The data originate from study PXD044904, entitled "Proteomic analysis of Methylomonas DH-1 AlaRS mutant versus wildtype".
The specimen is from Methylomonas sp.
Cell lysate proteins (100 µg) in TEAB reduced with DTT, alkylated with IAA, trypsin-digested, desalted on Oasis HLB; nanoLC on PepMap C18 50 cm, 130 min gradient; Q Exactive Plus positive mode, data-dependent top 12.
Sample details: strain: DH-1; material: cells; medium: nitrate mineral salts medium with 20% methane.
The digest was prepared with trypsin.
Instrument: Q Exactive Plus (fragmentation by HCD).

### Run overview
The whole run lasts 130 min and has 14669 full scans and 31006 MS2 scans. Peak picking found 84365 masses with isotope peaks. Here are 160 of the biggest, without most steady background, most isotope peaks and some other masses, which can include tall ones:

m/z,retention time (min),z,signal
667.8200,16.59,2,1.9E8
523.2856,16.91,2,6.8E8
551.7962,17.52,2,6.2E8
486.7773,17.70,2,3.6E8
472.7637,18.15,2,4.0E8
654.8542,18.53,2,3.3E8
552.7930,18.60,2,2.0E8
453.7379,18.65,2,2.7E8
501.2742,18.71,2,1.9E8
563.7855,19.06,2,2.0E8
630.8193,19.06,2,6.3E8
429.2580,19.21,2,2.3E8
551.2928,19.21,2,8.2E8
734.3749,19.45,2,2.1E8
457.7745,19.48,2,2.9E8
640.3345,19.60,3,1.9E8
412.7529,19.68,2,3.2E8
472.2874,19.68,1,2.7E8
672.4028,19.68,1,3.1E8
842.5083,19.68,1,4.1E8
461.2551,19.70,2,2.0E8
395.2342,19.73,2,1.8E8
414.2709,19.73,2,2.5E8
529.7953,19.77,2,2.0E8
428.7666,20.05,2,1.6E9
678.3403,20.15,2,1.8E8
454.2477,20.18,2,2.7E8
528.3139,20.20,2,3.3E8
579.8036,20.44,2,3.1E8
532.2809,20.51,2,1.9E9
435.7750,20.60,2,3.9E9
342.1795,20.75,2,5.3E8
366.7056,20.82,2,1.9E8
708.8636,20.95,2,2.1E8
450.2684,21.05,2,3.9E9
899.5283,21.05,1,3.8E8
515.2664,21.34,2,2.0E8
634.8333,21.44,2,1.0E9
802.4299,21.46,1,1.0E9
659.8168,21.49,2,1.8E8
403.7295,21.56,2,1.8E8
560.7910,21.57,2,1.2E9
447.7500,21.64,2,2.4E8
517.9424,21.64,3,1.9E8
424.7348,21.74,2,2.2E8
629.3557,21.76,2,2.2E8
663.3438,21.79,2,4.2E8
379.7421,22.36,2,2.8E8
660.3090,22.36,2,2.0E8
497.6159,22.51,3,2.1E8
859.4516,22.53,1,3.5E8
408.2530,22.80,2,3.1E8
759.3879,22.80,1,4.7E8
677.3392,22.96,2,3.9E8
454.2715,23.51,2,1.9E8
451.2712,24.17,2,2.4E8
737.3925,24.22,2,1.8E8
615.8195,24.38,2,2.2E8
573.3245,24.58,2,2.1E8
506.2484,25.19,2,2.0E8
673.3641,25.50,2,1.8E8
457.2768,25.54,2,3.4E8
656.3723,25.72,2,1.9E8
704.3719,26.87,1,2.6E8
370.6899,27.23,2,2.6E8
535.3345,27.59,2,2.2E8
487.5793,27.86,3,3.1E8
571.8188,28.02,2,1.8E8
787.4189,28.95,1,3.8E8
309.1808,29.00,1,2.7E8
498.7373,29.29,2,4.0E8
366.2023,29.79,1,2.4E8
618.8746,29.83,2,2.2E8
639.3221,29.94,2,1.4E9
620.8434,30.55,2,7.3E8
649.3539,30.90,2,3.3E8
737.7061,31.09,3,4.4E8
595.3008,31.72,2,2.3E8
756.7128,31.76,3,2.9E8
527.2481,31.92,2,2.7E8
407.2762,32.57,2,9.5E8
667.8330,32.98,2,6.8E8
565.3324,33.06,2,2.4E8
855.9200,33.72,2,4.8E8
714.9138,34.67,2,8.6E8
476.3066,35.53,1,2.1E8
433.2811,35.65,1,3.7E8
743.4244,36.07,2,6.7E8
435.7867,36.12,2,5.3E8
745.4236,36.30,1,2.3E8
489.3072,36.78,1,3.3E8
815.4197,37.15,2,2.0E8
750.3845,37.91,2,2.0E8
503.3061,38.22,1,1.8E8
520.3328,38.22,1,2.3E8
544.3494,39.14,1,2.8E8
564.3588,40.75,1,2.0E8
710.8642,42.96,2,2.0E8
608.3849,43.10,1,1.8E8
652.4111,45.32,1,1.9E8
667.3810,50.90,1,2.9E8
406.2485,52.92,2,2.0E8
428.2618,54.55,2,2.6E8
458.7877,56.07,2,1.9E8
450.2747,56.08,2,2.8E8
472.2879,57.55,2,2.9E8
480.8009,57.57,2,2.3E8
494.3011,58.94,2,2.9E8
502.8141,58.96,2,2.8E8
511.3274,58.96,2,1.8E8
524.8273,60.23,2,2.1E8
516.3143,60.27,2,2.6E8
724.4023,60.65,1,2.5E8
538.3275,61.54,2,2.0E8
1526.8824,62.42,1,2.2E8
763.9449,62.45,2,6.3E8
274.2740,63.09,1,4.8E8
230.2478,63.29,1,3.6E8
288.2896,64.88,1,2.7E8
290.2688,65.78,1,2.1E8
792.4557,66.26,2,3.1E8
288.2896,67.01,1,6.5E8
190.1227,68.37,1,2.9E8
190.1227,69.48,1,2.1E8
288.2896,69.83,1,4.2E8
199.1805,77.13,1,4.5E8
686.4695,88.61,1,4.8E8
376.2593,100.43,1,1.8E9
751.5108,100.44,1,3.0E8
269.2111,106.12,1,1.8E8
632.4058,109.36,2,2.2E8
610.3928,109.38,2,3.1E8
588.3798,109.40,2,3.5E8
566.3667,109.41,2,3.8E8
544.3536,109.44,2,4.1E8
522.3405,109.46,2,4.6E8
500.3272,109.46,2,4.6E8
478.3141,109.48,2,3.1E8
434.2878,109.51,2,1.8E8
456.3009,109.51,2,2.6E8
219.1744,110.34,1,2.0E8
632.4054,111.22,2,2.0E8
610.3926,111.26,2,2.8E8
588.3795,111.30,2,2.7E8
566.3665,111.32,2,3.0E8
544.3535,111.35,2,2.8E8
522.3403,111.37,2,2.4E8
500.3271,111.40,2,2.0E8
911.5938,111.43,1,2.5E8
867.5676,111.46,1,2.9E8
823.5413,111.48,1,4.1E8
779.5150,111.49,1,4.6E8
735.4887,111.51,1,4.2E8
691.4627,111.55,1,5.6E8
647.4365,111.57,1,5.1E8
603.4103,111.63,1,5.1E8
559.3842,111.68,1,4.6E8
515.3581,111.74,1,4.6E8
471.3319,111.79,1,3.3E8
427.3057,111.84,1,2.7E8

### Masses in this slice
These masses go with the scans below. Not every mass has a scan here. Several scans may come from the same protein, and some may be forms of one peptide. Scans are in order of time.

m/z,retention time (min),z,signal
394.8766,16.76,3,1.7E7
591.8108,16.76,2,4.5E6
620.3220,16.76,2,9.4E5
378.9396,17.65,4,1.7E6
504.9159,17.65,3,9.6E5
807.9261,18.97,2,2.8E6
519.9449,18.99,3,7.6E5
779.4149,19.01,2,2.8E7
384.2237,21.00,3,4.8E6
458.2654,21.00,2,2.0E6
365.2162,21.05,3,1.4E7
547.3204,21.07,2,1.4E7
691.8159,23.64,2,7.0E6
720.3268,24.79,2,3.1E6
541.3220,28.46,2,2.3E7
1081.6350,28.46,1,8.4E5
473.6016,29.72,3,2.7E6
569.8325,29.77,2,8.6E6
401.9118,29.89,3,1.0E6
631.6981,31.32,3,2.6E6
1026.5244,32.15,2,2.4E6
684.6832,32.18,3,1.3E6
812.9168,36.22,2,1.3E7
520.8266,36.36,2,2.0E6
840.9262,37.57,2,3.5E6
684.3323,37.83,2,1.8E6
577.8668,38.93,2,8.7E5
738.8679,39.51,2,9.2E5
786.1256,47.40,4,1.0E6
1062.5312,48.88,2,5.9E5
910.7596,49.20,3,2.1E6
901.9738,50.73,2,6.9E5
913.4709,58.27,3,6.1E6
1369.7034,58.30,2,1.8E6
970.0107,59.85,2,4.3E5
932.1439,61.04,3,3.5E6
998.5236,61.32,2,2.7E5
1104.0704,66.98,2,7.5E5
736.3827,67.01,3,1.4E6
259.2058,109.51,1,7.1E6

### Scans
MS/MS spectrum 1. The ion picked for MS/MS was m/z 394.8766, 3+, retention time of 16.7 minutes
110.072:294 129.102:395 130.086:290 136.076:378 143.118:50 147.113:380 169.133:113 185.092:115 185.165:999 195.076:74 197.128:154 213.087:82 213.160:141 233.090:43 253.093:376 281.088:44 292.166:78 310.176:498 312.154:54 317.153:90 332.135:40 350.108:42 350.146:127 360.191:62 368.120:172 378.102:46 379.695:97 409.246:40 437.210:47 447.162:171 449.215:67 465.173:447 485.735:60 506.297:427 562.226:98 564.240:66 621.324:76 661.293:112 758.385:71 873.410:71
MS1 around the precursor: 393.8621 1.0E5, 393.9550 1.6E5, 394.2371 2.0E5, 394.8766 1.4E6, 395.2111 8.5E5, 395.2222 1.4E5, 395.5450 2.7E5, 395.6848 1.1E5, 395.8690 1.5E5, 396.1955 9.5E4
Ions assigned: y1 at 147.113, y2 at 310.176, y3 at 409.246, y4 at 506.297, y5 at 621.324, y6 at 758.385, y6^2 at 379.695, y7 at 873.410, y7^2 at 437.210, y8^2 at 485.735, b2 at 213.160, y1-18 at 129.102, y1-17 at 130.086, y2-18 at 292.166, a2 at 185.165, internal VP-28 at 169.133, internal PD-28 at 185.092, internal VP at 197.128, internal PD at 213.087, internal DH at 253.093, internal VPD at 312.154, internal PDH at 350.146, internal PVY at 360.191, internal DHD at 368.120, internal VPDH at 449.215, internal PDHD at 465.173, internal PDHDP at 562.226, internal PDHDPV at 661.293, H immonium at 110.072, Y immonium at 136.076
Top candidate: LVPDHDPVYK - almost certain, 99%
Source protein: ATP-dependent zinc metalloprotease FtsH (hflB, A0AA91I5S8, Methylomonas koyamae)

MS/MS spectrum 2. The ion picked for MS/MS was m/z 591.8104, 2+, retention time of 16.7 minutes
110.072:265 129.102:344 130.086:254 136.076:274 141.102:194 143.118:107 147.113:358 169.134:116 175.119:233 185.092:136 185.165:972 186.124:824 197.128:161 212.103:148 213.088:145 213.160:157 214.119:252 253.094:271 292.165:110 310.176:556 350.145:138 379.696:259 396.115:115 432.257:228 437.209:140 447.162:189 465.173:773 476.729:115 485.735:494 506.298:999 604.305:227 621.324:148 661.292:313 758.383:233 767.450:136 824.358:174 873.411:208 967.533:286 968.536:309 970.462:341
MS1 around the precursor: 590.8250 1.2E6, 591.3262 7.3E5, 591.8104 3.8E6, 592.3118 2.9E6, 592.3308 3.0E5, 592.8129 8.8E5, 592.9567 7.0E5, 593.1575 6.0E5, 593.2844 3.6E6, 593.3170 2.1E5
The same neutral mass as scan 1, in a different charge state and at about the same time. Shared peaks include that scan's y2, y4, y5, y6, y6^2, y7, y7^2 and y8^2.
Ions assigned: y1 at 147.113, y2 at 310.176, y4 at 506.298, y5 at 621.324, y6 at 758.383, y6^2 at 379.696, y7 at 873.411, y7^2 at 437.209, y8 at 970.462, y8^2 at 485.735, b2 at 213.160, y1-18 at 129.102, y1-17 at 130.086, y2-18 at 292.165, y8-18^2 at 476.729, a2 at 185.165, internal VP-28 at 169.134, internal PD-28 at 185.092, internal VP at 197.128, internal PD at 213.088, internal DH at 253.094, internal PDH at 350.145, internal PDHD at 465.173, internal PDHDPV at 661.292, H immonium at 110.072, Y immonium at 136.076
Top candidate: LVPDHDPVYK - almost certain, 99%
Source protein: ATP-dependent zinc metalloprotease FtsH (hflB, A0AA91I5S8, Methylomonas koyamae)

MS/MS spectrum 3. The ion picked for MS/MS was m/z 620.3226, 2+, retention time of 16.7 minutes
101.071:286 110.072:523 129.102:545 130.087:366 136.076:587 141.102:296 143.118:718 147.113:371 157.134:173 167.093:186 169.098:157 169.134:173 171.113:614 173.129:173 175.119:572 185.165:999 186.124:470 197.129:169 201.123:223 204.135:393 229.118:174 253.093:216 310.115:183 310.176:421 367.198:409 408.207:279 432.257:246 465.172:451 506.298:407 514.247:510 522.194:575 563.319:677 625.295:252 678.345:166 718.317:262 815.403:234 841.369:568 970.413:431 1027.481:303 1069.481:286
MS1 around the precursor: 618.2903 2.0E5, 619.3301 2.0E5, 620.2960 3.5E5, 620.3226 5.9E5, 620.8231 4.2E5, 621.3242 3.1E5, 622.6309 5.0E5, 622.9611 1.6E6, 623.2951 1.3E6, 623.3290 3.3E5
Relative to scan 1, this peptide measures about 57.02 Da heavier. Shared peaks include that scan's y1, y2 and y4. Moved by the same mass, divided by the ion's charge: that scan's y5 to 678.345, y6 to 815.403, y6^2 to 408.207, y8^2 to 514.247.
Ions assigned: y1 at 147.113, y2 at 310.176, y4 at 506.298, y5 at 678.345, y6 at 815.403, y6^2 at 408.207, y8 at 1027.481, y8^2 at 514.247, y1-18 at 129.102, y1-17 at 130.087, a2 at 185.165, internal PDHD(cam) at 522.194, internal PDHD(cam)PV at 718.317, H immonium at 110.072, Y immonium at 136.076
Top candidate: LVPDHD(cam)PVYK - about even, 55% or LVPDH(cam)DPVYK - less likely, 15% or something unlisted - less likely, 30%
Source protein: ATP-dependent zinc metalloprotease FtsH (hflB, A0AA91I5S8, Methylomonas koyamae), if the peptide is right

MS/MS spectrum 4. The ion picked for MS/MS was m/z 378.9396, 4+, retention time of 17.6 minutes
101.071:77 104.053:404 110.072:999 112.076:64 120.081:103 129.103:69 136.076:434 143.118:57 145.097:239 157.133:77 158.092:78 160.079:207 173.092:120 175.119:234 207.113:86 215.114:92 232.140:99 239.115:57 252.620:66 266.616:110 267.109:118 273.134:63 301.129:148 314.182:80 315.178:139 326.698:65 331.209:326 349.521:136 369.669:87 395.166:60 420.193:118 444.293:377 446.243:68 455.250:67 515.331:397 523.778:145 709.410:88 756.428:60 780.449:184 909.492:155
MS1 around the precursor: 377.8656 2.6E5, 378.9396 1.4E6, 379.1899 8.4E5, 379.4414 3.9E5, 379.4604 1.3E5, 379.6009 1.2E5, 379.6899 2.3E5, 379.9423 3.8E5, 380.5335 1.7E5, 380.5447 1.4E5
Ions assigned: y1 at 175.119, y2 at 232.140, y3 at 331.209, y4 at 444.293, y5 at 515.331, y6^2 at 326.698, y7 at 709.410, y8 at 780.449, y9 at 909.492, y9^2 at 455.250, y10^2 at 523.778, y10^3 at 349.521, y1-17 at 158.092, y2-17 at 215.114, y3-17 at 314.182, y9-18^2 at 446.243, internal TA-28 at 145.097, internal TA at 173.092, internal HE-28 at 239.115, internal HE at 267.109, internal YH-28 at 273.134, internal YH at 301.129, internal HEAG at 395.166, M immonium at 104.053, H immonium at 110.072, Y immonium at 136.076
Top candidate: MTAYHEAGHAIVGR - almost certain, 99%
Source protein: ATP-dependent zinc metalloprotease FtsH (hflB, A0AA91I5S8, Methylomonas koyamae)

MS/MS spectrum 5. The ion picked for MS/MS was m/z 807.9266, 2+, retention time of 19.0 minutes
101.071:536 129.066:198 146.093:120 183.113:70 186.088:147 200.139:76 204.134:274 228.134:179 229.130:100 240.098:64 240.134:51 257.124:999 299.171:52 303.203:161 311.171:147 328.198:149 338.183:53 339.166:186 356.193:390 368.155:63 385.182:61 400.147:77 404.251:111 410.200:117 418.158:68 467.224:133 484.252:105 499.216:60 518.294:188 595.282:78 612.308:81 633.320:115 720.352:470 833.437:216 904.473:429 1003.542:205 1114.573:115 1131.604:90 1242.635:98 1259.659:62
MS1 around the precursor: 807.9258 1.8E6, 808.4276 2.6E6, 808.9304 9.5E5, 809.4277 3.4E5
Ions assigned: no ion series assigned
Top candidate: none found

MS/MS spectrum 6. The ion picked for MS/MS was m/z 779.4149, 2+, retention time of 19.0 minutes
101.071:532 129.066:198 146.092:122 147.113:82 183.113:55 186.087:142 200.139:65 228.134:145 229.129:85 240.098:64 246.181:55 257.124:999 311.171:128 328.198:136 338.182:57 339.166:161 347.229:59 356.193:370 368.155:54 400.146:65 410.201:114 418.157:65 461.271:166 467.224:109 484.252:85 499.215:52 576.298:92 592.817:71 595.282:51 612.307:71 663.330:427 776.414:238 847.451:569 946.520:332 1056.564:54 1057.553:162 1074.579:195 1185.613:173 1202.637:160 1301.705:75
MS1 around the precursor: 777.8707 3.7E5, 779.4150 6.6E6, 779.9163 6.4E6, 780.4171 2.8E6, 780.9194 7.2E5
Ions assigned: y1 at 147.113, y2 at 246.181, y3 at 347.229, y4 at 461.271, y5 at 576.298, y6 at 663.330, y7 at 776.414, y8 at 847.451, y9 at 946.520, y10 at 1074.579, y11 at 1202.637, y12 at 1301.705, b2 at 129.066, b3 at 257.124, b4 at 356.193, b5 at 484.252, b6 at 612.307, y10-18 at 1056.564, y10-17 at 1057.553, y11-17 at 1185.613, y11-18^2 at 592.817, b3-17 at 240.098, b4-18 at 338.182, b4-17 at 339.166, b5-17 at 467.224, b6-17 at 595.282, a2 at 101.071, a3 at 229.129, a4 at 328.198, internal GQ at 186.087, internal QV-28 at 200.139, internal QV at 228.134, internal SDNT at 418.157
Top candidate: AGQVQQVAISDNTVK - almost certain, 99%
Source protein: ATP-dependent zinc metalloprotease FtsH (hflB, A0AA91I5S8, Methylomonas koyamae)

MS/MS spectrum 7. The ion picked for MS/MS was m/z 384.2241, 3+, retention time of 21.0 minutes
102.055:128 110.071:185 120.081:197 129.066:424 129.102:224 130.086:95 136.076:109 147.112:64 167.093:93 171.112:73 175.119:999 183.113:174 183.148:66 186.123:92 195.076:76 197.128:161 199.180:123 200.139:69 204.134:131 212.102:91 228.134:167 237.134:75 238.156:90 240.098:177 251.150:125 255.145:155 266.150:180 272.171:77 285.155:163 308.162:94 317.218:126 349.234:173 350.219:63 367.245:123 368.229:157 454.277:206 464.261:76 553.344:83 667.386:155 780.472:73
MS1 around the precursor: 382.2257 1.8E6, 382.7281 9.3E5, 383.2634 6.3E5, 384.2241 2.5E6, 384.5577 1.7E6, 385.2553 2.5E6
Ions assigned: y1 at 147.112, y3 at 454.277, y4 at 553.344, y5 at 667.386, y6 at 780.472, y1-18 at 129.102, y1-17 at 130.086, b2-18 at 240.098, a1 at 102.055, H immonium at 110.071
Top candidate: EQILNVH(cam)LK - about even, 45% or something unlisted - about even, 55%
Source protein: ATP-dependent zinc metalloprotease FtsH (hflB, A0AA91I5S8, Methylomonas koyamae), if the peptide is right

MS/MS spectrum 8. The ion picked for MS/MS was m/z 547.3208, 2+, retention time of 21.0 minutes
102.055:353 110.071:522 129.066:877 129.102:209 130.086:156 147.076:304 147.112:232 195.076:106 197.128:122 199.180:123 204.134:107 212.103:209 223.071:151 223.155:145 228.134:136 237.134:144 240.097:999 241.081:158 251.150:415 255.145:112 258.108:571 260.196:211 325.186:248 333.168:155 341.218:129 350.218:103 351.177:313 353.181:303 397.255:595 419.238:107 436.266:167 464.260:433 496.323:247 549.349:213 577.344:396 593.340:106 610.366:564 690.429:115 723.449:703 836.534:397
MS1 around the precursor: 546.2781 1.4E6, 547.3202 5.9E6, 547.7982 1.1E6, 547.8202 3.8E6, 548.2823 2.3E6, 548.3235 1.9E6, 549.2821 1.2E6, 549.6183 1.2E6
Ions assigned: y1 at 147.112, y2 at 260.196, y3 at 397.255, y4 at 496.323, y5 at 610.366, y6 at 723.449, y7 at 836.534, b2 at 258.108, y1-18 at 129.102, y1-17 at 130.086, y5-17 at 593.340, b2-18 at 240.097, b2-17 at 241.081, b3-18 at 353.181, a1 at 102.055, internal HL-28 at 223.155, internal LN at 228.134, internal VH at 237.134, internal HL at 251.150, internal ILN at 341.218, internal VHL at 350.218, internal NVH at 351.177, internal LNVH at 464.260, H immonium at 110.071
Top candidate: EQILNVHLK - almost certain, 99%
Source protein: ATP-dependent zinc metalloprotease FtsH (hflB, A0AA91I5S8, Methylomonas koyamae)

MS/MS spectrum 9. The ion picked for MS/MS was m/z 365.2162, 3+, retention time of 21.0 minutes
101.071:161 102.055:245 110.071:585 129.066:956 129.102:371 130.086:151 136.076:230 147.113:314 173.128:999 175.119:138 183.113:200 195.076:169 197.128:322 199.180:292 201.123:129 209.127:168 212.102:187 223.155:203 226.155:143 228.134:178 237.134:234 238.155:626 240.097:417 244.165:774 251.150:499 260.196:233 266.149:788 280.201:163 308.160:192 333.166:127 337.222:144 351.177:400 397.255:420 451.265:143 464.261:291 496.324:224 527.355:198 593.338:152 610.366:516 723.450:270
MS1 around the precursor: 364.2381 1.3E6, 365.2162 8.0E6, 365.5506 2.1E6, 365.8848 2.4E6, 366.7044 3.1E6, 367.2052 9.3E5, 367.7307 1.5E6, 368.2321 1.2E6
Same neutral mass as scan 8, in a different charge state and at about the same time. The peaks in common include that scan's y1, y2, y3, y4, y5 and y6.
Ions assigned: y1 at 147.113, y2 at 260.196, y3 at 397.255, y4 at 496.324, y5 at 610.366, y6 at 723.450, y1-18 at 129.102, y1-17 at 130.086, y5-17 at 593.338, b2-18 at 240.097, a1 at 102.055, internal NVH at 351.177, internal LNVH at 464.261, Q immonium at 101.071, H immonium at 110.071
Top candidate: EQILNVHLK - almost certain, 99%
Source protein: ATP-dependent zinc metalloprotease FtsH (hflB, A0AA91I5S8, Methylomonas koyamae)

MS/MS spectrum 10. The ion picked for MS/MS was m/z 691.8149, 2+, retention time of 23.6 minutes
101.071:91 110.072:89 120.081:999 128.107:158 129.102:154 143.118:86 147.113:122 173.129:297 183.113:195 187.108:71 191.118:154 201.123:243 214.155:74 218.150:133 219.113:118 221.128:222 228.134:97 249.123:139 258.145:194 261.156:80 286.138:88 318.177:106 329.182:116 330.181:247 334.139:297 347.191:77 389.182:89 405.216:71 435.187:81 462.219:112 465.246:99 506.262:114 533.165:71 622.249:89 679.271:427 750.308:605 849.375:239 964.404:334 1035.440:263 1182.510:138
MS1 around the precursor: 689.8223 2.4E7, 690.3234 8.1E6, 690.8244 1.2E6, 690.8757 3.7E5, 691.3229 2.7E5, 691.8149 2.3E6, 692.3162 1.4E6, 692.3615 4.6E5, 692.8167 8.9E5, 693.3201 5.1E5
Ions assigned: y1 at 147.113, y2 at 218.150, y3 at 347.191, y4 at 462.219, y5 at 622.249, y6 at 679.271, y7 at 750.308, y8 at 849.375, y9 at 964.404, y10 at 1035.440, y11 at 1182.510, b2 at 201.123, y1-18 at 129.102, y3-18 at 329.182, b2-18 at 183.113, b3-18 at 330.181, a2 at 173.129, internal FA-28 at 191.118, internal FA at 219.113, internal TF-28 at 221.128, internal VAG at 228.134, internal TF at 249.123, internal ADV at 286.138, internal FAD at 334.139, internal TFAD at 435.187, F immonium at 120.081
Top candidate: VTFADVAGC(cam)DEAK - almost certain, 99%
Source protein: ATP-dependent zinc metalloprotease FtsH (hflB, A0AA91I5S8, Methylomonas koyamae)

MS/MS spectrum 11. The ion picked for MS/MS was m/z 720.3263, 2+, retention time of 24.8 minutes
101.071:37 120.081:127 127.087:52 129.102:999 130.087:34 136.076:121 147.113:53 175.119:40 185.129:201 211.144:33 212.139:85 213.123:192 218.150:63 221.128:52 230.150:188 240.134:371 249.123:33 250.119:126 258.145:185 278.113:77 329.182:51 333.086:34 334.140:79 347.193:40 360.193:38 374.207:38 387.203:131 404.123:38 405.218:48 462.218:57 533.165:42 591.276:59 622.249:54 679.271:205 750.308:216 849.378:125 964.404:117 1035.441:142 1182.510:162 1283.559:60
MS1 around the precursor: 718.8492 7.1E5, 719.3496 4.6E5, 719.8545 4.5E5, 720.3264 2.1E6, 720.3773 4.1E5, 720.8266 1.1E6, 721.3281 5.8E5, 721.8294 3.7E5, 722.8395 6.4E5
Relative to scan 10, the neutral mass is about 57.02 Da heavier. Shared peaks include scan 10's y4, y5, y6, y7, y8, y9, y10 and y11. Shifted by that mass: scan 10's b2 to 258.145.
Ions assigned: y1 at 147.113, y2 at 218.150, y3 at 347.193, y4 at 462.218, y5 at 622.249, y6 at 679.271, y7 at 750.308, y8 at 849.378, y9 at 964.404, y10 at 1035.441, y11 at 1182.510, y12 at 1283.559, b2 at 258.145, b3 at 405.218, b5 at 591.276, y1-17 at 130.087, y3-18 at 329.182, b2-18 at 240.134, b3-18 at 387.203, a1 at 129.102, a2 at 230.150, internal TF-28 at 221.128, internal TF at 249.123, internal GC(cam)D at 333.086, internal FAD at 334.140, internal AGC(cam)D at 404.123, F immonium at 120.081
Top candidate: (cam)-VTFADVAGC(cam)DEAK - highly likely, 85% or something unlisted - less likely, 15%
Source protein: ATP-dependent zinc metalloprotease FtsH (hflB, A0AA91I5S8, Methylomonas koyamae)

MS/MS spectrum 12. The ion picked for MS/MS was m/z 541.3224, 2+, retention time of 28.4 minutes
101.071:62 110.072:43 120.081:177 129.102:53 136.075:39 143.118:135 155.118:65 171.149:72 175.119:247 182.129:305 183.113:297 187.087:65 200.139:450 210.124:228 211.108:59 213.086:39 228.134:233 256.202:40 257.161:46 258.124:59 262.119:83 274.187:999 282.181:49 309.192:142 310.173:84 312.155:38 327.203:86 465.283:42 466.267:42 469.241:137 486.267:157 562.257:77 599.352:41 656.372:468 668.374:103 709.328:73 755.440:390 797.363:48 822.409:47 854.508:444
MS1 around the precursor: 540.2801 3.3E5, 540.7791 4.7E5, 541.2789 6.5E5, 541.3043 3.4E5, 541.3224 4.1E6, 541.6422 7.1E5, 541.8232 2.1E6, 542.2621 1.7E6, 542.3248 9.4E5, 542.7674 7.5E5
Ions assigned: y1 at 175.119, y2 at 274.187, y4 at 486.267, y5 at 599.352, y6 at 656.372, y7 at 755.440, y8 at 854.508, b2 at 228.134, b3 at 327.203, y2-17 at 257.161, y4-17 at 469.241, b2-18 at 210.124, b2-17 at 211.108, b3-18 at 309.192, b3-17 at 310.173, b5-18 at 465.283, b5-17 at 466.267, a1 at 101.071, a2 at 200.139, internal PD at 213.086, internal PDV at 312.155
Top candidate: QVVVGLPDVR - almost certain, 99%
Source protein: ATP-dependent zinc metalloprotease FtsH (hflB, A0AA91I5S8, Methylomonas koyamae)

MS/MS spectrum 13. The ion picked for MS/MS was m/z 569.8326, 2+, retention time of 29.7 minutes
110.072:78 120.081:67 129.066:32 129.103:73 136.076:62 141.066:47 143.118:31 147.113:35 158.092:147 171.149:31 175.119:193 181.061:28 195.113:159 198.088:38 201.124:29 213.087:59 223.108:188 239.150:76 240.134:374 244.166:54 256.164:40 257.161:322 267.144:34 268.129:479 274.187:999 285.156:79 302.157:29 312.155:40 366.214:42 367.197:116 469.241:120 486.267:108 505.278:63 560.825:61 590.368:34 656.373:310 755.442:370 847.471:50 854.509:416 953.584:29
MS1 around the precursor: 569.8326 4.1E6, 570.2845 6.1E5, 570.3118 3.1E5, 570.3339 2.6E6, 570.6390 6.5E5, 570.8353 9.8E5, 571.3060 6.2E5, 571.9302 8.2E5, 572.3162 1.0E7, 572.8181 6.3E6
Ions assigned: y1 at 175.119, y2 at 274.187, y4 at 486.267, y6 at 656.373, y7 at 755.442, y8 at 854.509, y9 at 953.584, b2 at 285.156, y4-17 at 469.241, b2-18 at 267.144, b2-17 at 268.129, b3-18 at 366.214, b3-17 at 367.197, b8-18 at 847.471, a1 at 158.092, a2 at 257.161, parent-18^2 at 560.825, internal PD at 213.087, internal VVG at 256.164, internal PDV at 312.155
Top candidate: (cam)-QVVVGLPDVR - less likely, 30% or something unlisted - more likely than not, 70%
Source protein: ATP-dependent zinc metalloprotease FtsH (hflB, A0AA91I5S8, Methylomonas koyamae), if the peptide is right

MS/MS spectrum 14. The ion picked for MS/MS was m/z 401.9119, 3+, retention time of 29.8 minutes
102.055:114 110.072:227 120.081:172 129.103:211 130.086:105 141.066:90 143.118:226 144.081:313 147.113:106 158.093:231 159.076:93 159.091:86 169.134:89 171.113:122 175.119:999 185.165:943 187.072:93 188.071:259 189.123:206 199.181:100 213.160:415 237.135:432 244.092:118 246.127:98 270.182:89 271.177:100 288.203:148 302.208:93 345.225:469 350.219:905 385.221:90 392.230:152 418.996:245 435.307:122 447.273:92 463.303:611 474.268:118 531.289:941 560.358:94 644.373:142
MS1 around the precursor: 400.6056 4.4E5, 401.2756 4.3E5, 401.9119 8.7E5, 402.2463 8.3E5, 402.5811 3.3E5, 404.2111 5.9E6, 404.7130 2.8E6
Ions assigned: y1 at 175.119, y2 at 288.203, y3 at 345.225, y4 at 474.268, y5 at 531.289, y6 at 644.373, b2 at 237.135, b3 at 350.219, b4 at 463.303, b5 at 560.358, y1-17 at 158.093, y2-17 at 271.177, a4 at 435.307, internal LG-28 at 143.118, internal GE-28 at 159.076, internal LG at 171.113, internal GE at 187.072, internal GEG at 244.092, E immonium at 102.055, H immonium at 110.072
Top candidate: VHLLPLGEGLR - almost certain, 99%
Source protein: Helicase SNF2 (A1507_18255, A0A177N4E2, Methylomonas koyamae)

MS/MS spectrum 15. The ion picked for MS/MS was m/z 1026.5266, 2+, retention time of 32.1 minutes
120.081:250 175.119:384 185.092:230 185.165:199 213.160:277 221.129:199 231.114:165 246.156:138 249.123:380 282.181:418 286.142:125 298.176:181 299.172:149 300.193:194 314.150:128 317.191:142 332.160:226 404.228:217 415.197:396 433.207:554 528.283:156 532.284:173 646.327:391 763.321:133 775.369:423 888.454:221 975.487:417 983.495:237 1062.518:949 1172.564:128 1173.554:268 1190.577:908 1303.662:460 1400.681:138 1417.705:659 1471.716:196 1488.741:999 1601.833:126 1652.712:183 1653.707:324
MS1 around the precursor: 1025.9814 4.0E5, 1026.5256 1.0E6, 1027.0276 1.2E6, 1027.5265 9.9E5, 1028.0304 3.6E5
Ions assigned: y1 at 175.119, y2 at 246.156, y3 at 317.191, y4 at 404.228, y5 at 532.284, y6 at 646.327, y7 at 775.369, y8 at 888.454, y9 at 975.487, y10 at 1062.518, y11 at 1190.577, y12 at 1303.662, y13 at 1417.705, y14 at 1488.741, y15 at 1601.833, b2 at 249.123, y11-18 at 1172.564, y11-17 at 1173.554, y13-17 at 1400.681, y14-17 at 1471.716, b2-18 at 231.114, b3-18 at 332.160, b4-18 at 433.207, a2 at 221.129, internal IAN at 299.172, F immonium at 120.081
Top candidate: FTTTIANLQSSIENQSAAR - highly likely, 90%
Source protein: a variant or close relative of Flagellin (A1355_10970, A0A177NBN1, Methylomonas koyamae)

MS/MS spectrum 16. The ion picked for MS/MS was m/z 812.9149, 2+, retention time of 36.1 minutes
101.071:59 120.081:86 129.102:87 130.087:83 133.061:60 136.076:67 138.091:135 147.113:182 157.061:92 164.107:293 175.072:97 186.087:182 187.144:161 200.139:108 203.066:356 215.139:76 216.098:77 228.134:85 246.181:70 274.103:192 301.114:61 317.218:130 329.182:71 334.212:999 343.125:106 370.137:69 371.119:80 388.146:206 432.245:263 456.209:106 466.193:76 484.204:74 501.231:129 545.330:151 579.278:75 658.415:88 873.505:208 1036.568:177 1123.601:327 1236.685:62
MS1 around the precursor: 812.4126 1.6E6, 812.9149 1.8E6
Ions assigned: y1 at 147.113, y2 at 246.181, y3 at 317.218, y4 at 432.245, y5 at 545.330, y6 at 658.415, y8 at 873.505, y9 at 1036.568, y10 at 1123.601, y11 at 1236.685, b2 at 203.066, b3 at 274.103, b4 at 388.146, b5 at 501.231, y1-18 at 129.102, y1-17 at 130.087, b4-18 at 370.137, b4-17 at 371.119, b5-17 at 484.204, a2 at 175.072, internal AN at 186.087, internal NL-28 at 200.139, internal SQ at 216.098, internal NL at 228.134, internal DAN at 301.114, internal SQL at 329.182, internal SYSQ at 466.193, Q immonium at 101.071, Y immonium at 136.076
Top candidate: SDANLSYSQLIDAVK selected as M+1 - almost certain, 99%
Source protein: ATP-dependent zinc metalloprotease FtsH (hflB, A0AA91I5S8, Methylomonas koyamae)

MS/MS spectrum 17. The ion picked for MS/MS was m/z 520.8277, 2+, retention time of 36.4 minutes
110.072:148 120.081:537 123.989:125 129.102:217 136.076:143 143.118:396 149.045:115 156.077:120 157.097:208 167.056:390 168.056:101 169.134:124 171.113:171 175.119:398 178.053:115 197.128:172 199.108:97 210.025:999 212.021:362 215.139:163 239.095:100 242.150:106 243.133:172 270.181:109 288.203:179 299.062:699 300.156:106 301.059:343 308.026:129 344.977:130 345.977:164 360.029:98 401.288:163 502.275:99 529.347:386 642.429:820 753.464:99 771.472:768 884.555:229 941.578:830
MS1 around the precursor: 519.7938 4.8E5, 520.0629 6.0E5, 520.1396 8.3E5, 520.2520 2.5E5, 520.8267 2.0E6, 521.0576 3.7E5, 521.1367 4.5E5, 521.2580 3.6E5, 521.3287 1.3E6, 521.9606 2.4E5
Ions assigned: y1 at 175.119, y2 at 288.203, y3 at 401.288, y4 at 529.347, y5 at 642.429, y6 at 771.472, y7 at 884.555, y8 at 941.578, b2 at 157.097, b3 at 270.181, a2 at 129.102, internal GL-28 at 143.118, internal GL at 171.113, internal LE-28 at 215.139, internal LQ at 242.150, internal LE at 243.133, internal GLE at 300.156
Top candidate: VGLELQLLR - almost certain, 99%
Source protein: Helicase SNF2 (A1507_18255, A0A177N4E2, Methylomonas koyamae)

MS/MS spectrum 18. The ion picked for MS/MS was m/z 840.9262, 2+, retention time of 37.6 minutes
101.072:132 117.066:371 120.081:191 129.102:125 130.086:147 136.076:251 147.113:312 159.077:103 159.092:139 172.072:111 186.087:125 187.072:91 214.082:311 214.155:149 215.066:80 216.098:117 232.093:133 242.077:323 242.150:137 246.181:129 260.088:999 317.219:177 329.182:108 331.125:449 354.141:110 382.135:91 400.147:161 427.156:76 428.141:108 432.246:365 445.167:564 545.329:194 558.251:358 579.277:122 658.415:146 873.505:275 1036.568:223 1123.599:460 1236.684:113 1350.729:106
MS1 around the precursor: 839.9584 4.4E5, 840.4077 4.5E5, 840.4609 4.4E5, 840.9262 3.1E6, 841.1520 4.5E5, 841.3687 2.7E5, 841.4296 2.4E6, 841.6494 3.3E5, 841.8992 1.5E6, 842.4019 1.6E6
Ions assigned: y1 at 147.113, y2 at 246.181, y3 at 317.219, y4 at 432.246, y5 at 545.329, y6 at 658.415, y8 at 873.505, y9 at 1036.568, y10 at 1123.599, y11 at 1236.684, y12 at 1350.729, b2 at 260.088, b3 at 331.125, b4 at 445.167, b5 at 558.251, y1-18 at 129.102, y1-17 at 130.086, b2-18 at 242.077, b4-18 at 427.156, b4-17 at 428.141, a1 at 117.066, a2 at 232.093, internal DA-28 at 159.077, internal AN at 186.087, internal DA at 187.072, internal QL-28 at 214.155, internal SQ at 216.098, internal QL at 242.150, internal SQL at 329.182, Q immonium at 101.072, Y immonium at 136.076
Top candidate: (cam)-SDANLSYSQLIDAVK - more likely than not, 70% or something unlisted - less likely, 30%
Source protein: ATP-dependent zinc metalloprotease FtsH (hflB, A0AA91I5S8, Methylomonas koyamae), if the peptide is right

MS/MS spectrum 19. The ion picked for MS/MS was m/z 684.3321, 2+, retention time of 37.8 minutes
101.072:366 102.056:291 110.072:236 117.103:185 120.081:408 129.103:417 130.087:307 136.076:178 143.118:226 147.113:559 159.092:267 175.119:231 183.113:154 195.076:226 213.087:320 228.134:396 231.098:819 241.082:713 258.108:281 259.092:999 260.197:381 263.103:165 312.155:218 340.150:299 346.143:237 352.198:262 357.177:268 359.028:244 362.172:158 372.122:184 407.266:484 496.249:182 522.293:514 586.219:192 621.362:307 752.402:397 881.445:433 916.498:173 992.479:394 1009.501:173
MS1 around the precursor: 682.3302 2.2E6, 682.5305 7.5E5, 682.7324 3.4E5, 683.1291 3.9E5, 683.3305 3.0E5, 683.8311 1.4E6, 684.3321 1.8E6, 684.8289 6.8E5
Ions assigned: y1 at 147.113, y2 at 260.197, y3 at 407.266, y4 at 522.293, y5 at 621.362, y6 at 752.402, y7 at 881.445, y8 at 1009.501, b2 at 259.092, y1-18 at 129.103, y1-17 at 130.087, y8-17 at 992.479, y8-18^2 at 496.249, b2-18 at 241.082, b3-18 at 340.150, a1 at 102.056, a2 at 231.098, internal VQ at 228.134, internal QE at 258.108, internal DF at 263.103, internal MVD at 346.143, internal EVQ at 357.177, internal VDF at 362.172, Q immonium at 101.072, F immonium at 120.081
Top candidate: EEVQEMVDFLK selected as M+1 - almost certain, 99%
Source protein: ATP-dependent zinc metalloprotease FtsH (hflB, A0AA91I5S8, Methylomonas koyamae)

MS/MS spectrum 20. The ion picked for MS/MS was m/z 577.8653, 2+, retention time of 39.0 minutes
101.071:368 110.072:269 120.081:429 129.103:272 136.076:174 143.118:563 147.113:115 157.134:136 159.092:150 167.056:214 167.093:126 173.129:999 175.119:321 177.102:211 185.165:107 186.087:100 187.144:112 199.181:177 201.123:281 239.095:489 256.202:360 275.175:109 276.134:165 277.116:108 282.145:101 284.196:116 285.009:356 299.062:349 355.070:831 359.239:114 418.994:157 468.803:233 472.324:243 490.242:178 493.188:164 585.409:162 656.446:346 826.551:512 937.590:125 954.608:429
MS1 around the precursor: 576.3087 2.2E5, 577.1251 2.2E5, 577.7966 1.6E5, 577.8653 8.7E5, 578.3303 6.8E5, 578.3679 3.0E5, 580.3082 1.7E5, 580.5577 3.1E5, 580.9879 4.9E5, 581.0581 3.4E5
Ions assigned: y1 at 175.119, y3 at 359.239, y4 at 472.324, y5 at 585.409, y6 at 656.446, y8 at 826.551, y9 at 954.608, b2 at 201.123, y9-17 at 937.590, a2 at 173.129, Q immonium at 101.071
Top candidate: TVQGLALLLAR - almost certain, 99%
Source protein: Helicase SNF2 (A1507_18255, A0A177N4E2, Methylomonas koyamae)

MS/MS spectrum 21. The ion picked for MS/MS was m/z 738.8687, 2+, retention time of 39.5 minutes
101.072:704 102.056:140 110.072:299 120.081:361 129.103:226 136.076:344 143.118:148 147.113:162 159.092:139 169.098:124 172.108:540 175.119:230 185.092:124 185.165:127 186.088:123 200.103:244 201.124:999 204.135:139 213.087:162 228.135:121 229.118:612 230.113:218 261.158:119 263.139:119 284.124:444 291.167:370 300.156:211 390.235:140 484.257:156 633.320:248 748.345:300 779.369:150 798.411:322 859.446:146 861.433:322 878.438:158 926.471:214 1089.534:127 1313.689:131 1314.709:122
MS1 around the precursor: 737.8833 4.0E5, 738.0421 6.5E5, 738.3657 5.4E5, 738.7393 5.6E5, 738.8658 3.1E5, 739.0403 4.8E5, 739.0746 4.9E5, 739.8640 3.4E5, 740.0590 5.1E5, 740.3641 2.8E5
Ions assigned: y1 at 147.113, y2 at 204.135, y3 at 291.167, y4 at 390.235, y7 at 633.320, y8 at 748.345, y9 at 861.433, b2 at 229.118, b3 at 300.156, y1-18 at 129.103, a2 at 201.124
Top candidate: DLADSLLDGADVSGK selected as M+1 - almost certain, 99%
Source protein: Helicase SNF2 (A1507_18255, A0A177N4E2, Methylomonas koyamae)

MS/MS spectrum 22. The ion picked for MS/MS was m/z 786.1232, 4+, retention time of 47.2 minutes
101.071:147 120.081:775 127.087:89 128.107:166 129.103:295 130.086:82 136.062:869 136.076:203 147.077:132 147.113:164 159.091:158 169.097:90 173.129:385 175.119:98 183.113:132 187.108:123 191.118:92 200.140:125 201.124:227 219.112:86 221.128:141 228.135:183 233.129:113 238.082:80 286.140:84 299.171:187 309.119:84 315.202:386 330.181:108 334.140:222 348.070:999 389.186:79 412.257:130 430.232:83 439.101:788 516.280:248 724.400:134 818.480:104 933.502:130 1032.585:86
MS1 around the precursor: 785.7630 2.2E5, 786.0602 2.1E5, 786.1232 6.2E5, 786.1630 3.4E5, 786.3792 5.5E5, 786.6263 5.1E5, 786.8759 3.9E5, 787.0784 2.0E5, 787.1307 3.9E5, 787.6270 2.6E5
Ions assigned: y1 at 147.113, y3 at 315.202, y4 at 430.232, y7 at 818.480, y8 at 933.502, y9 at 1032.585, b2 at 201.124, y1-18 at 129.103, y1-17 at 130.086, y2-18 at 200.140, b2-18 at 183.113, b3-18 at 330.181, a2 at 173.129, internal VAG at 228.135, internal ADV at 286.140, internal FAD at 334.140, Q immonium at 101.071, F immonium at 120.081
Top candidate: VTFADVAGC(cam)DEAKEEVQEMVDFLKDPAK - highly likely, 90%
Source protein: ATP-dependent zinc metalloprotease FtsH (hflB, A0AA91I5S8, Methylomonas koyamae)

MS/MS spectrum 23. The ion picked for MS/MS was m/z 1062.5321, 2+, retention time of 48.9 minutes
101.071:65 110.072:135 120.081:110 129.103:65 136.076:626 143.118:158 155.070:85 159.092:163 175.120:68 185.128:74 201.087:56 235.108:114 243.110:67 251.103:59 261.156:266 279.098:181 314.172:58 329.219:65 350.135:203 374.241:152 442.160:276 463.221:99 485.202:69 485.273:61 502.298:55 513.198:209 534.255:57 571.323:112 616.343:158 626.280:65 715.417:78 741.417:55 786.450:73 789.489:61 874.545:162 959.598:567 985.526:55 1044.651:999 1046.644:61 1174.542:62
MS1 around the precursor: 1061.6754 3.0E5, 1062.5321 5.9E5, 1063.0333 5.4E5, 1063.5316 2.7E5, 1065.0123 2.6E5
Ions assigned: no ion series assigned
Top candidate: not identified

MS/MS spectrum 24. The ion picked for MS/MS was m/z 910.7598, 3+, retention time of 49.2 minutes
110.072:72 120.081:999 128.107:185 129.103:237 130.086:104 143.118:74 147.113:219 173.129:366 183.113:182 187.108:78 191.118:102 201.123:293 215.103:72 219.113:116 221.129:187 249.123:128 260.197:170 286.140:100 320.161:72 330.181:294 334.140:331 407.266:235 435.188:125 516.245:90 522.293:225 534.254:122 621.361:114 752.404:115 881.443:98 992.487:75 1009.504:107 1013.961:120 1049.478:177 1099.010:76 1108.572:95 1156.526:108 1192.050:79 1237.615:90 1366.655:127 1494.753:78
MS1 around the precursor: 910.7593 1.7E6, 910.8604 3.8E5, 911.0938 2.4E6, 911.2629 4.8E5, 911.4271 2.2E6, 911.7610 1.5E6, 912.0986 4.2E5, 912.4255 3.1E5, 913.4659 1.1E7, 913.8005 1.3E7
Relative to scan 22, this peptide measures about 411.21 Da lighter. Shared peaks include that scan's b2 and y1. Moved by the same mass: that scan's y7 to 407.266 (y3 here), y8 to 522.293 (y4 here).
Ions assigned: y1 at 147.113, y2 at 260.197, y3 at 407.266, y4 at 522.293, y5 at 621.361, y6 at 752.404, y7 at 881.443, y8 at 1009.504, y9 at 1108.572, y10 at 1237.615, y11 at 1366.655, y12 at 1494.753, y17^2 at 1013.961, y18^2 at 1049.478, y19^2 at 1099.010, y20^2 at 1156.526, y21^2 at 1192.050, b2 at 201.123, b5 at 534.254, y1-18 at 129.103, y1-17 at 130.086, b2-18 at 183.113, b3-18 at 330.181, b5-18 at 516.245, a2 at 173.129, internal DV-28 at 187.108, internal FA-28 at 191.118, internal DV at 215.103, internal FA at 219.113, internal TF-28 at 221.129, internal TF at 249.123, internal ADV at 286.140, internal TFA at 320.161, internal FAD at 334.140, internal TFAD at 435.188, F immonium at 120.081
Top candidate: VTFADVAGC(cam)DEAKEEVQEMVDFLK - almost certain, 99%
Source protein: ATP-dependent zinc metalloprotease FtsH (hflB, A0AA91I5S8, Methylomonas koyamae)

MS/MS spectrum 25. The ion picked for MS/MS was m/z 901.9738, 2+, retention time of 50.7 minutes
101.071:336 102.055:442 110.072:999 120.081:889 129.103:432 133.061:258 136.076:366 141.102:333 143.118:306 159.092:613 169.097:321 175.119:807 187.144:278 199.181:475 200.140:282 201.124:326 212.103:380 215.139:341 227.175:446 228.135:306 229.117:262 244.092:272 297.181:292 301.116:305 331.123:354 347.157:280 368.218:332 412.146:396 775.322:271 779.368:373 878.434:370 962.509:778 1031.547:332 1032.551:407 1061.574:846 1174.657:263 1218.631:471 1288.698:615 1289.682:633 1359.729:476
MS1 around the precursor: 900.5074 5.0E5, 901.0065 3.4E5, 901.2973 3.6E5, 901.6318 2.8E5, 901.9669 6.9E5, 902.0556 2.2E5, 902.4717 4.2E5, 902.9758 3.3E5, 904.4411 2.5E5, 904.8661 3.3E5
Ions assigned: y1 at 175.119, y9 at 962.509, y10 at 1061.574, y11 at 1174.657, y12 at 1288.698, y13 at 1359.729, b4 at 331.123, internal GAD at 244.092, E immonium at 102.055, F immonium at 120.081
Top candidate: SGADLANLVNEAALFAAR - highly likely, 90%
Source protein: ATP-dependent zinc metalloprotease FtsH (hflB, A0AA91I5S8, Methylomonas koyamae)

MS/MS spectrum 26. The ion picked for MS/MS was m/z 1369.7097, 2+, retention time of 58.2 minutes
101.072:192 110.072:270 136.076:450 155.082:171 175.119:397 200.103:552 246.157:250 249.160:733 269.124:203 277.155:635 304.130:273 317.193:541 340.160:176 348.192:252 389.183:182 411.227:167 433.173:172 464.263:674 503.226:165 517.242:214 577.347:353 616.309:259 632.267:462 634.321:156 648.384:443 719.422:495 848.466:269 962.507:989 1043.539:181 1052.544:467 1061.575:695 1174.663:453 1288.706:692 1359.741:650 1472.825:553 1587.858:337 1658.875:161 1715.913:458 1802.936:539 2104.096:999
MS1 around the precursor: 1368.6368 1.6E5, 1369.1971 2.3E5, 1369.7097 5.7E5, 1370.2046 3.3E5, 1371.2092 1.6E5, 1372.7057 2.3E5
Ions assigned: y1 at 175.119, y2 at 246.157, y3 at 317.193, y4 at 464.263, y5 at 577.347, y6 at 648.384, y7 at 719.422, y8 at 848.466, y9 at 962.507, y10 at 1061.575, y11 at 1174.663, y12 at 1288.706, y13 at 1359.741, y14 at 1472.825, y15 at 1587.858, y16 at 1658.875, y17 at 1715.913, y18 at 1802.936, y21 at 2104.096, y21^2 at 1052.544, b2 at 277.155, b3 at 348.192, b6 at 634.321, y21-18^2 at 1043.539, b6-18 at 616.309, a2 at 249.160, internal PG at 155.082, internal AQ at 200.103, internal PGFS at 389.183, internal PGFSGA at 517.242, Q immonium at 101.072, Y immonium at 136.076
Top candidate: YIAQGTPGFSGADLANLVNEAALFAAR selected as M+1 - highly likely, 90%
Source protein: ATP-dependent zinc metalloprotease FtsH (hflB, A0AA91I5S8, Methylomonas koyamae)

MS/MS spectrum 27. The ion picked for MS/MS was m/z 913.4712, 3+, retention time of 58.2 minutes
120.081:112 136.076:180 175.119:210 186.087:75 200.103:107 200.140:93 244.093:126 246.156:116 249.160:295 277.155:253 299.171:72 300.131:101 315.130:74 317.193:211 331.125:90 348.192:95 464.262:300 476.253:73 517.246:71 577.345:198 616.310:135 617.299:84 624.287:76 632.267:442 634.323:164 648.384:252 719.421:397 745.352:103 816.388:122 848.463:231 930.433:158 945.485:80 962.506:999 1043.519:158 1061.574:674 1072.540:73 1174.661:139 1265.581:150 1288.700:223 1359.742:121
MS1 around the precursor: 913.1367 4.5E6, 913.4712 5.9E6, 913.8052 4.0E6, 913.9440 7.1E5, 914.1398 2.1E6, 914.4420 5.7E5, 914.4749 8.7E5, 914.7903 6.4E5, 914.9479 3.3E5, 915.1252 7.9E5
Ions assigned: y1 at 175.119, y2 at 246.156, y3 at 317.193, y4 at 464.262, y5 at 577.345, y6 at 648.384, y7 at 719.421, y8 at 848.463, y9 at 962.506, y10 at 1061.574, y11 at 1174.661, y12 at 1288.700, y13 at 1359.742, b2 at 277.155, b3 at 348.192, b4 at 476.253, b6 at 634.323, b13 at 1265.581, y9-17 at 945.485, b6-18 at 616.310, b6-17 at 617.299, a2 at 249.160, internal QG at 186.087, internal AQ at 200.103, internal NE at 244.093, internal LAN at 299.171, internal NEA at 315.130, internal SGAD at 331.125, F immonium at 120.081, Y immonium at 136.076
Top candidate: YIAQGTPGFSGADLANLVNEAALFAAR selected as M+1 - almost certain, 99%
Source protein: ATP-dependent zinc metalloprotease FtsH (hflB, A0AA91I5S8, Methylomonas koyamae)

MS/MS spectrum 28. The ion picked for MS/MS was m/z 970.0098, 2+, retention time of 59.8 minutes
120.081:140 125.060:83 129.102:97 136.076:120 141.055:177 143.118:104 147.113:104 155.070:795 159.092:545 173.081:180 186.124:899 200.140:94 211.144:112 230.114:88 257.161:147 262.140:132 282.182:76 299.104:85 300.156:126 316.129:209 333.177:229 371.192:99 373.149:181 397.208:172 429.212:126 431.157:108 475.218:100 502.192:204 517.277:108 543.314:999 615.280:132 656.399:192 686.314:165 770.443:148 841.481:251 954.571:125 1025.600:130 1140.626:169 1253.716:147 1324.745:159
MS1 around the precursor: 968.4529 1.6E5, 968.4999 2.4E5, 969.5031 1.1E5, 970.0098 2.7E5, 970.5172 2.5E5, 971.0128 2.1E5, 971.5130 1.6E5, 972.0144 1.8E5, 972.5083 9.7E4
Ions assigned: y1 at 147.113, y2 at 262.140, y3 at 333.177, y5 at 543.314, y6 at 656.399, y7 at 770.443, y8 at 841.481, y9 at 954.571, y10 at 1025.600, y11 at 1140.626, y12 at 1253.716, y13 at 1324.745, b3 at 373.149, b4 at 502.192, b5 at 615.280, b6 at 686.314, y1-18 at 129.102, internal LP at 211.144, internal PLA at 282.182, internal ALD at 300.156, internal WE at 316.129, internal ALDA at 371.192, internal PLAD at 397.208, internal WEL at 429.212, internal DWE at 431.157, W immonium at 159.092
Top candidate: ADWELALDALANLPLADK - almost certain, 99%
Source protein: Helicase SNF2 (A1507_18255, A0A177N4E2, Methylomonas koyamae)

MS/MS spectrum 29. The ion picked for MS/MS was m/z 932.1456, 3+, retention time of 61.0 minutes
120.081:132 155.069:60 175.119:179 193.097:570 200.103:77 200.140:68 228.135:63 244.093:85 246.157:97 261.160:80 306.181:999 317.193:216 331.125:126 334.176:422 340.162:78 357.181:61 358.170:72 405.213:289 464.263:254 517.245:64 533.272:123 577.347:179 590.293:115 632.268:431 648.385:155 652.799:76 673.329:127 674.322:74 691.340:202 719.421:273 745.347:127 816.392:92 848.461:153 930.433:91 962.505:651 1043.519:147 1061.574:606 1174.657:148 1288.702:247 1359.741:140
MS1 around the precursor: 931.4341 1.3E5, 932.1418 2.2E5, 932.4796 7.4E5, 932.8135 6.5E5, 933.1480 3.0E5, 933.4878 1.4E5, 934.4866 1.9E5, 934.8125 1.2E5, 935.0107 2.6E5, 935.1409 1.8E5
Against scan 25, the neutral mass is about 991.48 Da heavier. Shared peaks include scan 25's y1, y9, y10, y11, y12 and y13.
Ions assigned: y1 at 175.119, y2 at 246.157, y3 at 317.193, y4 at 464.263, y5 at 577.347, y6 at 648.385, y7 at 719.421, y8 at 848.461, y9 at 962.505, y10 at 1061.574, y11 at 1174.657, y12 at 1288.702, y13 at 1359.741, b2 at 334.176, b3 at 405.213, b4 at 533.272, b5 at 590.293, b6 at 691.340, b6-18 at 673.329, a1 at 193.097, a2 at 306.181, internal AQ at 200.103, internal NL-28 at 200.140, internal NL at 228.135, internal NE at 244.093, internal LF at 261.160, internal SGAD at 331.125, internal AQGT at 358.170, F immonium at 120.081
Top candidate: (cam)-YIAQGTPGFSGADLANLVNEAALFAAR - more likely than not, 70% or something unlisted - less likely, 30%
Source protein: ATP-dependent zinc metalloprotease FtsH (hflB, A0AA91I5S8, Methylomonas koyamae), if the peptide is right

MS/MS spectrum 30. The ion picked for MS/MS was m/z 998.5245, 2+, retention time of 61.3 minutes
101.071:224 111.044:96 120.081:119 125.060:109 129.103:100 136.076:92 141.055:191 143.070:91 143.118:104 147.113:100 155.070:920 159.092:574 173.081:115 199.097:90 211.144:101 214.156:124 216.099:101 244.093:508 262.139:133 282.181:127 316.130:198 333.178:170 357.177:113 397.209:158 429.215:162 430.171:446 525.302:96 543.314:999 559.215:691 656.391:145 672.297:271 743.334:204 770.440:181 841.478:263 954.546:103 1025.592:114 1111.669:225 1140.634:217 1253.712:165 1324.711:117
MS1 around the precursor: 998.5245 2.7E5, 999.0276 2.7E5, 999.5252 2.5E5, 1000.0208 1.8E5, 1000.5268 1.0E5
Compared with scan 28, the neutral mass is about 57.03 Da heavier. Shared peaks include that scan's y3, y5, y6, y7, y8, y10, y11 and y12. Shifted by that mass: scan 28's b3 to 430.171, b4 to 559.215, b5 to 672.297, b6 to 743.334.
Ions assigned: y1 at 147.113, y2 at 262.139, y3 at 333.178, y5 at 543.314, y6 at 656.391, y7 at 770.440, y8 at 841.478, y10 at 1025.592, y11 at 1140.634, y12 at 1253.712, b2 at 244.093, b3 at 430.171, b4 at 559.215, b5 at 672.297, b6 at 743.334, y1-18 at 129.103, y5-18 at 525.302, a1 at 101.071, a2 at 216.099, internal LP at 211.144, internal PLA at 282.181, internal WE at 316.130, internal PLAD at 397.209, internal WEL at 429.215, W immonium at 159.092
Top candidate: (cam)-ADWELALDALANLPLADK - more likely than not, 75% or something unlisted - less likely, 25%
Source protein: Helicase SNF2 (A1507_18255, A0A177N4E2, Methylomonas koyamae), if the peptide is right

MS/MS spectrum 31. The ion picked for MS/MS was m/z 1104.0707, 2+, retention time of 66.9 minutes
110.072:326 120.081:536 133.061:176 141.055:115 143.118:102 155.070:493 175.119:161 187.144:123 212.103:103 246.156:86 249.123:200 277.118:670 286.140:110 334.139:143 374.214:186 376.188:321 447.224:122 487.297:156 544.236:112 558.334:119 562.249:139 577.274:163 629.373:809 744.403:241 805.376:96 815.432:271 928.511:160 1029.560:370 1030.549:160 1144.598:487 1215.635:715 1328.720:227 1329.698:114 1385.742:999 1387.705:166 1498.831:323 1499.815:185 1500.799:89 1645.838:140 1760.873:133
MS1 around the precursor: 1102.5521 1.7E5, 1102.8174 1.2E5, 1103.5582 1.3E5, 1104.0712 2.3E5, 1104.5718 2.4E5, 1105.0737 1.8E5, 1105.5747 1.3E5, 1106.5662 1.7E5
Ions assigned: y1 at 175.119, y2 at 246.156, y3 at 374.214, y4 at 487.297, y5 at 558.334, y6 at 629.373, y7 at 744.403, y8 at 815.432, y9 at 928.511, y10 at 1029.560, y11 at 1144.598, y12 at 1215.635, y13 at 1328.720, y14 at 1385.742, y15 at 1498.831, y20^2 at 1030.549, b2 at 277.118, b3 at 376.188, b4 at 447.224, b5 at 562.249, b5-18 at 544.236, a2 at 249.123, internal VAD at 286.140, internal ADF at 334.139, F immonium at 120.081
Top candidate: FEVADFLGLADTLADAAIQAR - almost certain, 99%
Source protein: Uncharacterized protein (A1355_21035, A0A177P1S5, Methylomonas koyamae)

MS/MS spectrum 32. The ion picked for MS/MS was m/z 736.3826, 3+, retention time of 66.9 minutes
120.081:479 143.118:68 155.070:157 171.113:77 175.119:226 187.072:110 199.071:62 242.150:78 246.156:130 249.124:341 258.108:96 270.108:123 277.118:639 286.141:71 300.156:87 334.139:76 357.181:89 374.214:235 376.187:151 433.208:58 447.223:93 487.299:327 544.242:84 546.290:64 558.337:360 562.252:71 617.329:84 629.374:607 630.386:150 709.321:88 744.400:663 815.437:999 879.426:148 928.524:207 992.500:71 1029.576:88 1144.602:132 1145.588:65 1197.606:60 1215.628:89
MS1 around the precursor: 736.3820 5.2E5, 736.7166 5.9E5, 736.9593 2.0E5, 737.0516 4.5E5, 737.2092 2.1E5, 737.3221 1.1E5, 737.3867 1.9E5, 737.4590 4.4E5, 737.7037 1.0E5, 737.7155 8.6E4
Same neutral mass as scan 31, at another charge and at about the same time. Recurring here: scan 31's y5, y6, y7, y8, y9, y10, y11 and y12.
Ions assigned: y1 at 175.119, y2 at 246.156, y3 at 374.214, y4 at 487.299, y5 at 558.337, y6 at 629.374, y7 at 744.400, y8 at 815.437, y9 at 928.524, y10 at 1029.576, y11 at 1144.602, y12 at 1215.628, b2 at 277.118, b3 at 376.187, b4 at 447.223, b5 at 562.252, b6 at 709.321, b8 at 879.426, b9 at 992.500, b5-18 at 544.242, a2 at 249.124, internal VA-28 at 143.118, internal VA at 171.113, internal AD at 187.072, internal IQ at 242.150, internal ADA at 258.108, internal VAD at 286.141, internal EVA at 300.156, internal ADF at 334.139, internal VADF at 433.208, F immonium at 120.081
Top candidate: FEVADFLGLADTLADAAIQAR - almost certain, 99%
Source protein: Uncharacterized protein (A1355_21035, A0A177P1S5, Methylomonas koyamae)

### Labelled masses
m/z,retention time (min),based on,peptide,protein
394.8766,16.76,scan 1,LVPDHDPVYK,hflB
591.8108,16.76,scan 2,LVPDHDPVYK,hflB
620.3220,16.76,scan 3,LVPDHD(cam)PVYK (uncertain),"hflB, if the peptide is right"
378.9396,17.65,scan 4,MTAYHEAGHAIVGR,hflB
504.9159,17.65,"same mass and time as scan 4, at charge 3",MTAYHEAGHAIVGR,hflB
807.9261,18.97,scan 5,not assigned,-
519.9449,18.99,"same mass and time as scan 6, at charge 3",AGQVQQVAISDNTVK,hflB
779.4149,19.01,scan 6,AGQVQQVAISDNTVK,hflB
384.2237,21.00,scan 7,EQILNVH(cam)LK (only a guess),"hflB, if the peptide is right"
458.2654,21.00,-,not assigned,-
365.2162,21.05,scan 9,EQILNVHLK,hflB
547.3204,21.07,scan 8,EQILNVHLK,hflB
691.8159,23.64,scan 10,VTFADVAGC(cam)DEAK,hflB
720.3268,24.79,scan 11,(cam)-VTFADVAGC(cam)DEAK,hflB
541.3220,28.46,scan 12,QVVVGLPDVR,hflB
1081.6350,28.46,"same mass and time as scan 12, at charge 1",QVVVGLPDVR,hflB
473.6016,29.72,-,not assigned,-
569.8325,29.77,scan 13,(cam)-QVVVGLPDVR (only a guess),"hflB, if the peptide is right"
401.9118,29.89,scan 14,VHLLPLGEGLR,Helicase SNF2 (A0A177N4E2)
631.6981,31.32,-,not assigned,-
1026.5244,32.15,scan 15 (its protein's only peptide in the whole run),FTTTIANLQSSIENQSAAR,a variant or close relative of Flagellin (A0A177NBN1) (rests on one peptide)
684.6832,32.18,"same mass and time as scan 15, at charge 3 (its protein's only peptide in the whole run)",FTTTIANLQSSIENQSAAR,a variant or close relative of Flagellin (A0A177NBN1) (rests on one peptide)
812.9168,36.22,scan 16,SDANLSYSQLIDAVK selected as M+1,hflB
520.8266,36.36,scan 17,VGLELQLLR,Helicase SNF2 (A0A177N4E2)
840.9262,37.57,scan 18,(cam)-SDANLSYSQLIDAVK (uncertain),"hflB, if the peptide is right"
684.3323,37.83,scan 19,EEVQEMVDFLK selected as M+1,hflB
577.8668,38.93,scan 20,TVQGLALLLAR,Helicase SNF2 (A0A177N4E2)
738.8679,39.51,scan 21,DLADSLLDGADVSGK selected as M+1,Helicase SNF2 (A0A177N4E2)
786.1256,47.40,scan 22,VTFADVAGC(cam)DEAKEEVQEMVDFLKDPAK,hflB
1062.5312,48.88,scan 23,not assigned,-
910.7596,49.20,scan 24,VTFADVAGC(cam)DEAKEEVQEMVDFLK,hflB
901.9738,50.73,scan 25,SGADLANLVNEAALFAAR,hflB
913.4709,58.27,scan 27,YIAQGTPGFSGADLANLVNEAALFAAR selected as M+1,hflB
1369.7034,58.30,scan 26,YIAQGTPGFSGADLANLVNEAALFAAR selected as M+1,hflB
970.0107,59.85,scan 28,ADWELALDALANLPLADK,Helicase SNF2 (A0A177N4E2)
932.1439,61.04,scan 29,(cam)-YIAQGTPGFSGADLANLVNEAALFAAR (uncertain),"hflB, if the peptide is right"
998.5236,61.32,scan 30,(cam)-ADWELALDALANLPLADK (uncertain),"Helicase SNF2 (A0A177N4E2), if the peptide is right"
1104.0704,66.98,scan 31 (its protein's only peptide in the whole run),FEVADFLGLADTLADAAIQAR,Uncharacterized protein (A0A177P1S5) (rests on one peptide)
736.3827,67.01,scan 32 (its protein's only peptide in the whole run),FEVADFLGLADTLADAAIQAR,Uncharacterized protein (A0A177P1S5) (rests on one peptide)
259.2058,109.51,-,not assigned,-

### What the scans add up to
- Scans 1, 2, 4, 6, 8, 9, 10, 11, 12, 16, 19, 22, 24, 25, 26 and 27: 12 peptides of ATP-dependent zinc metalloprotease FtsH (hflB, A0AA91I5S8, Methylomonas koyamae). These scans cover residues 32-61, 155-182, 322-331, 334-342, 354-380 and 416-439 of its 641 residues. Scans 3, 7, 13, 18 and 29 may belong here too.
- Scans 14, 17, 20, 21 and 28: 5 peptides of Helicase SNF2 (A1507_18255, A0A177N4E2, Methylomonas koyamae). These scans cover residues 229-237, 461-478, 702-712, 979-989 and 1377-1391 of its 1405 residues. Scan 30 may belong here too.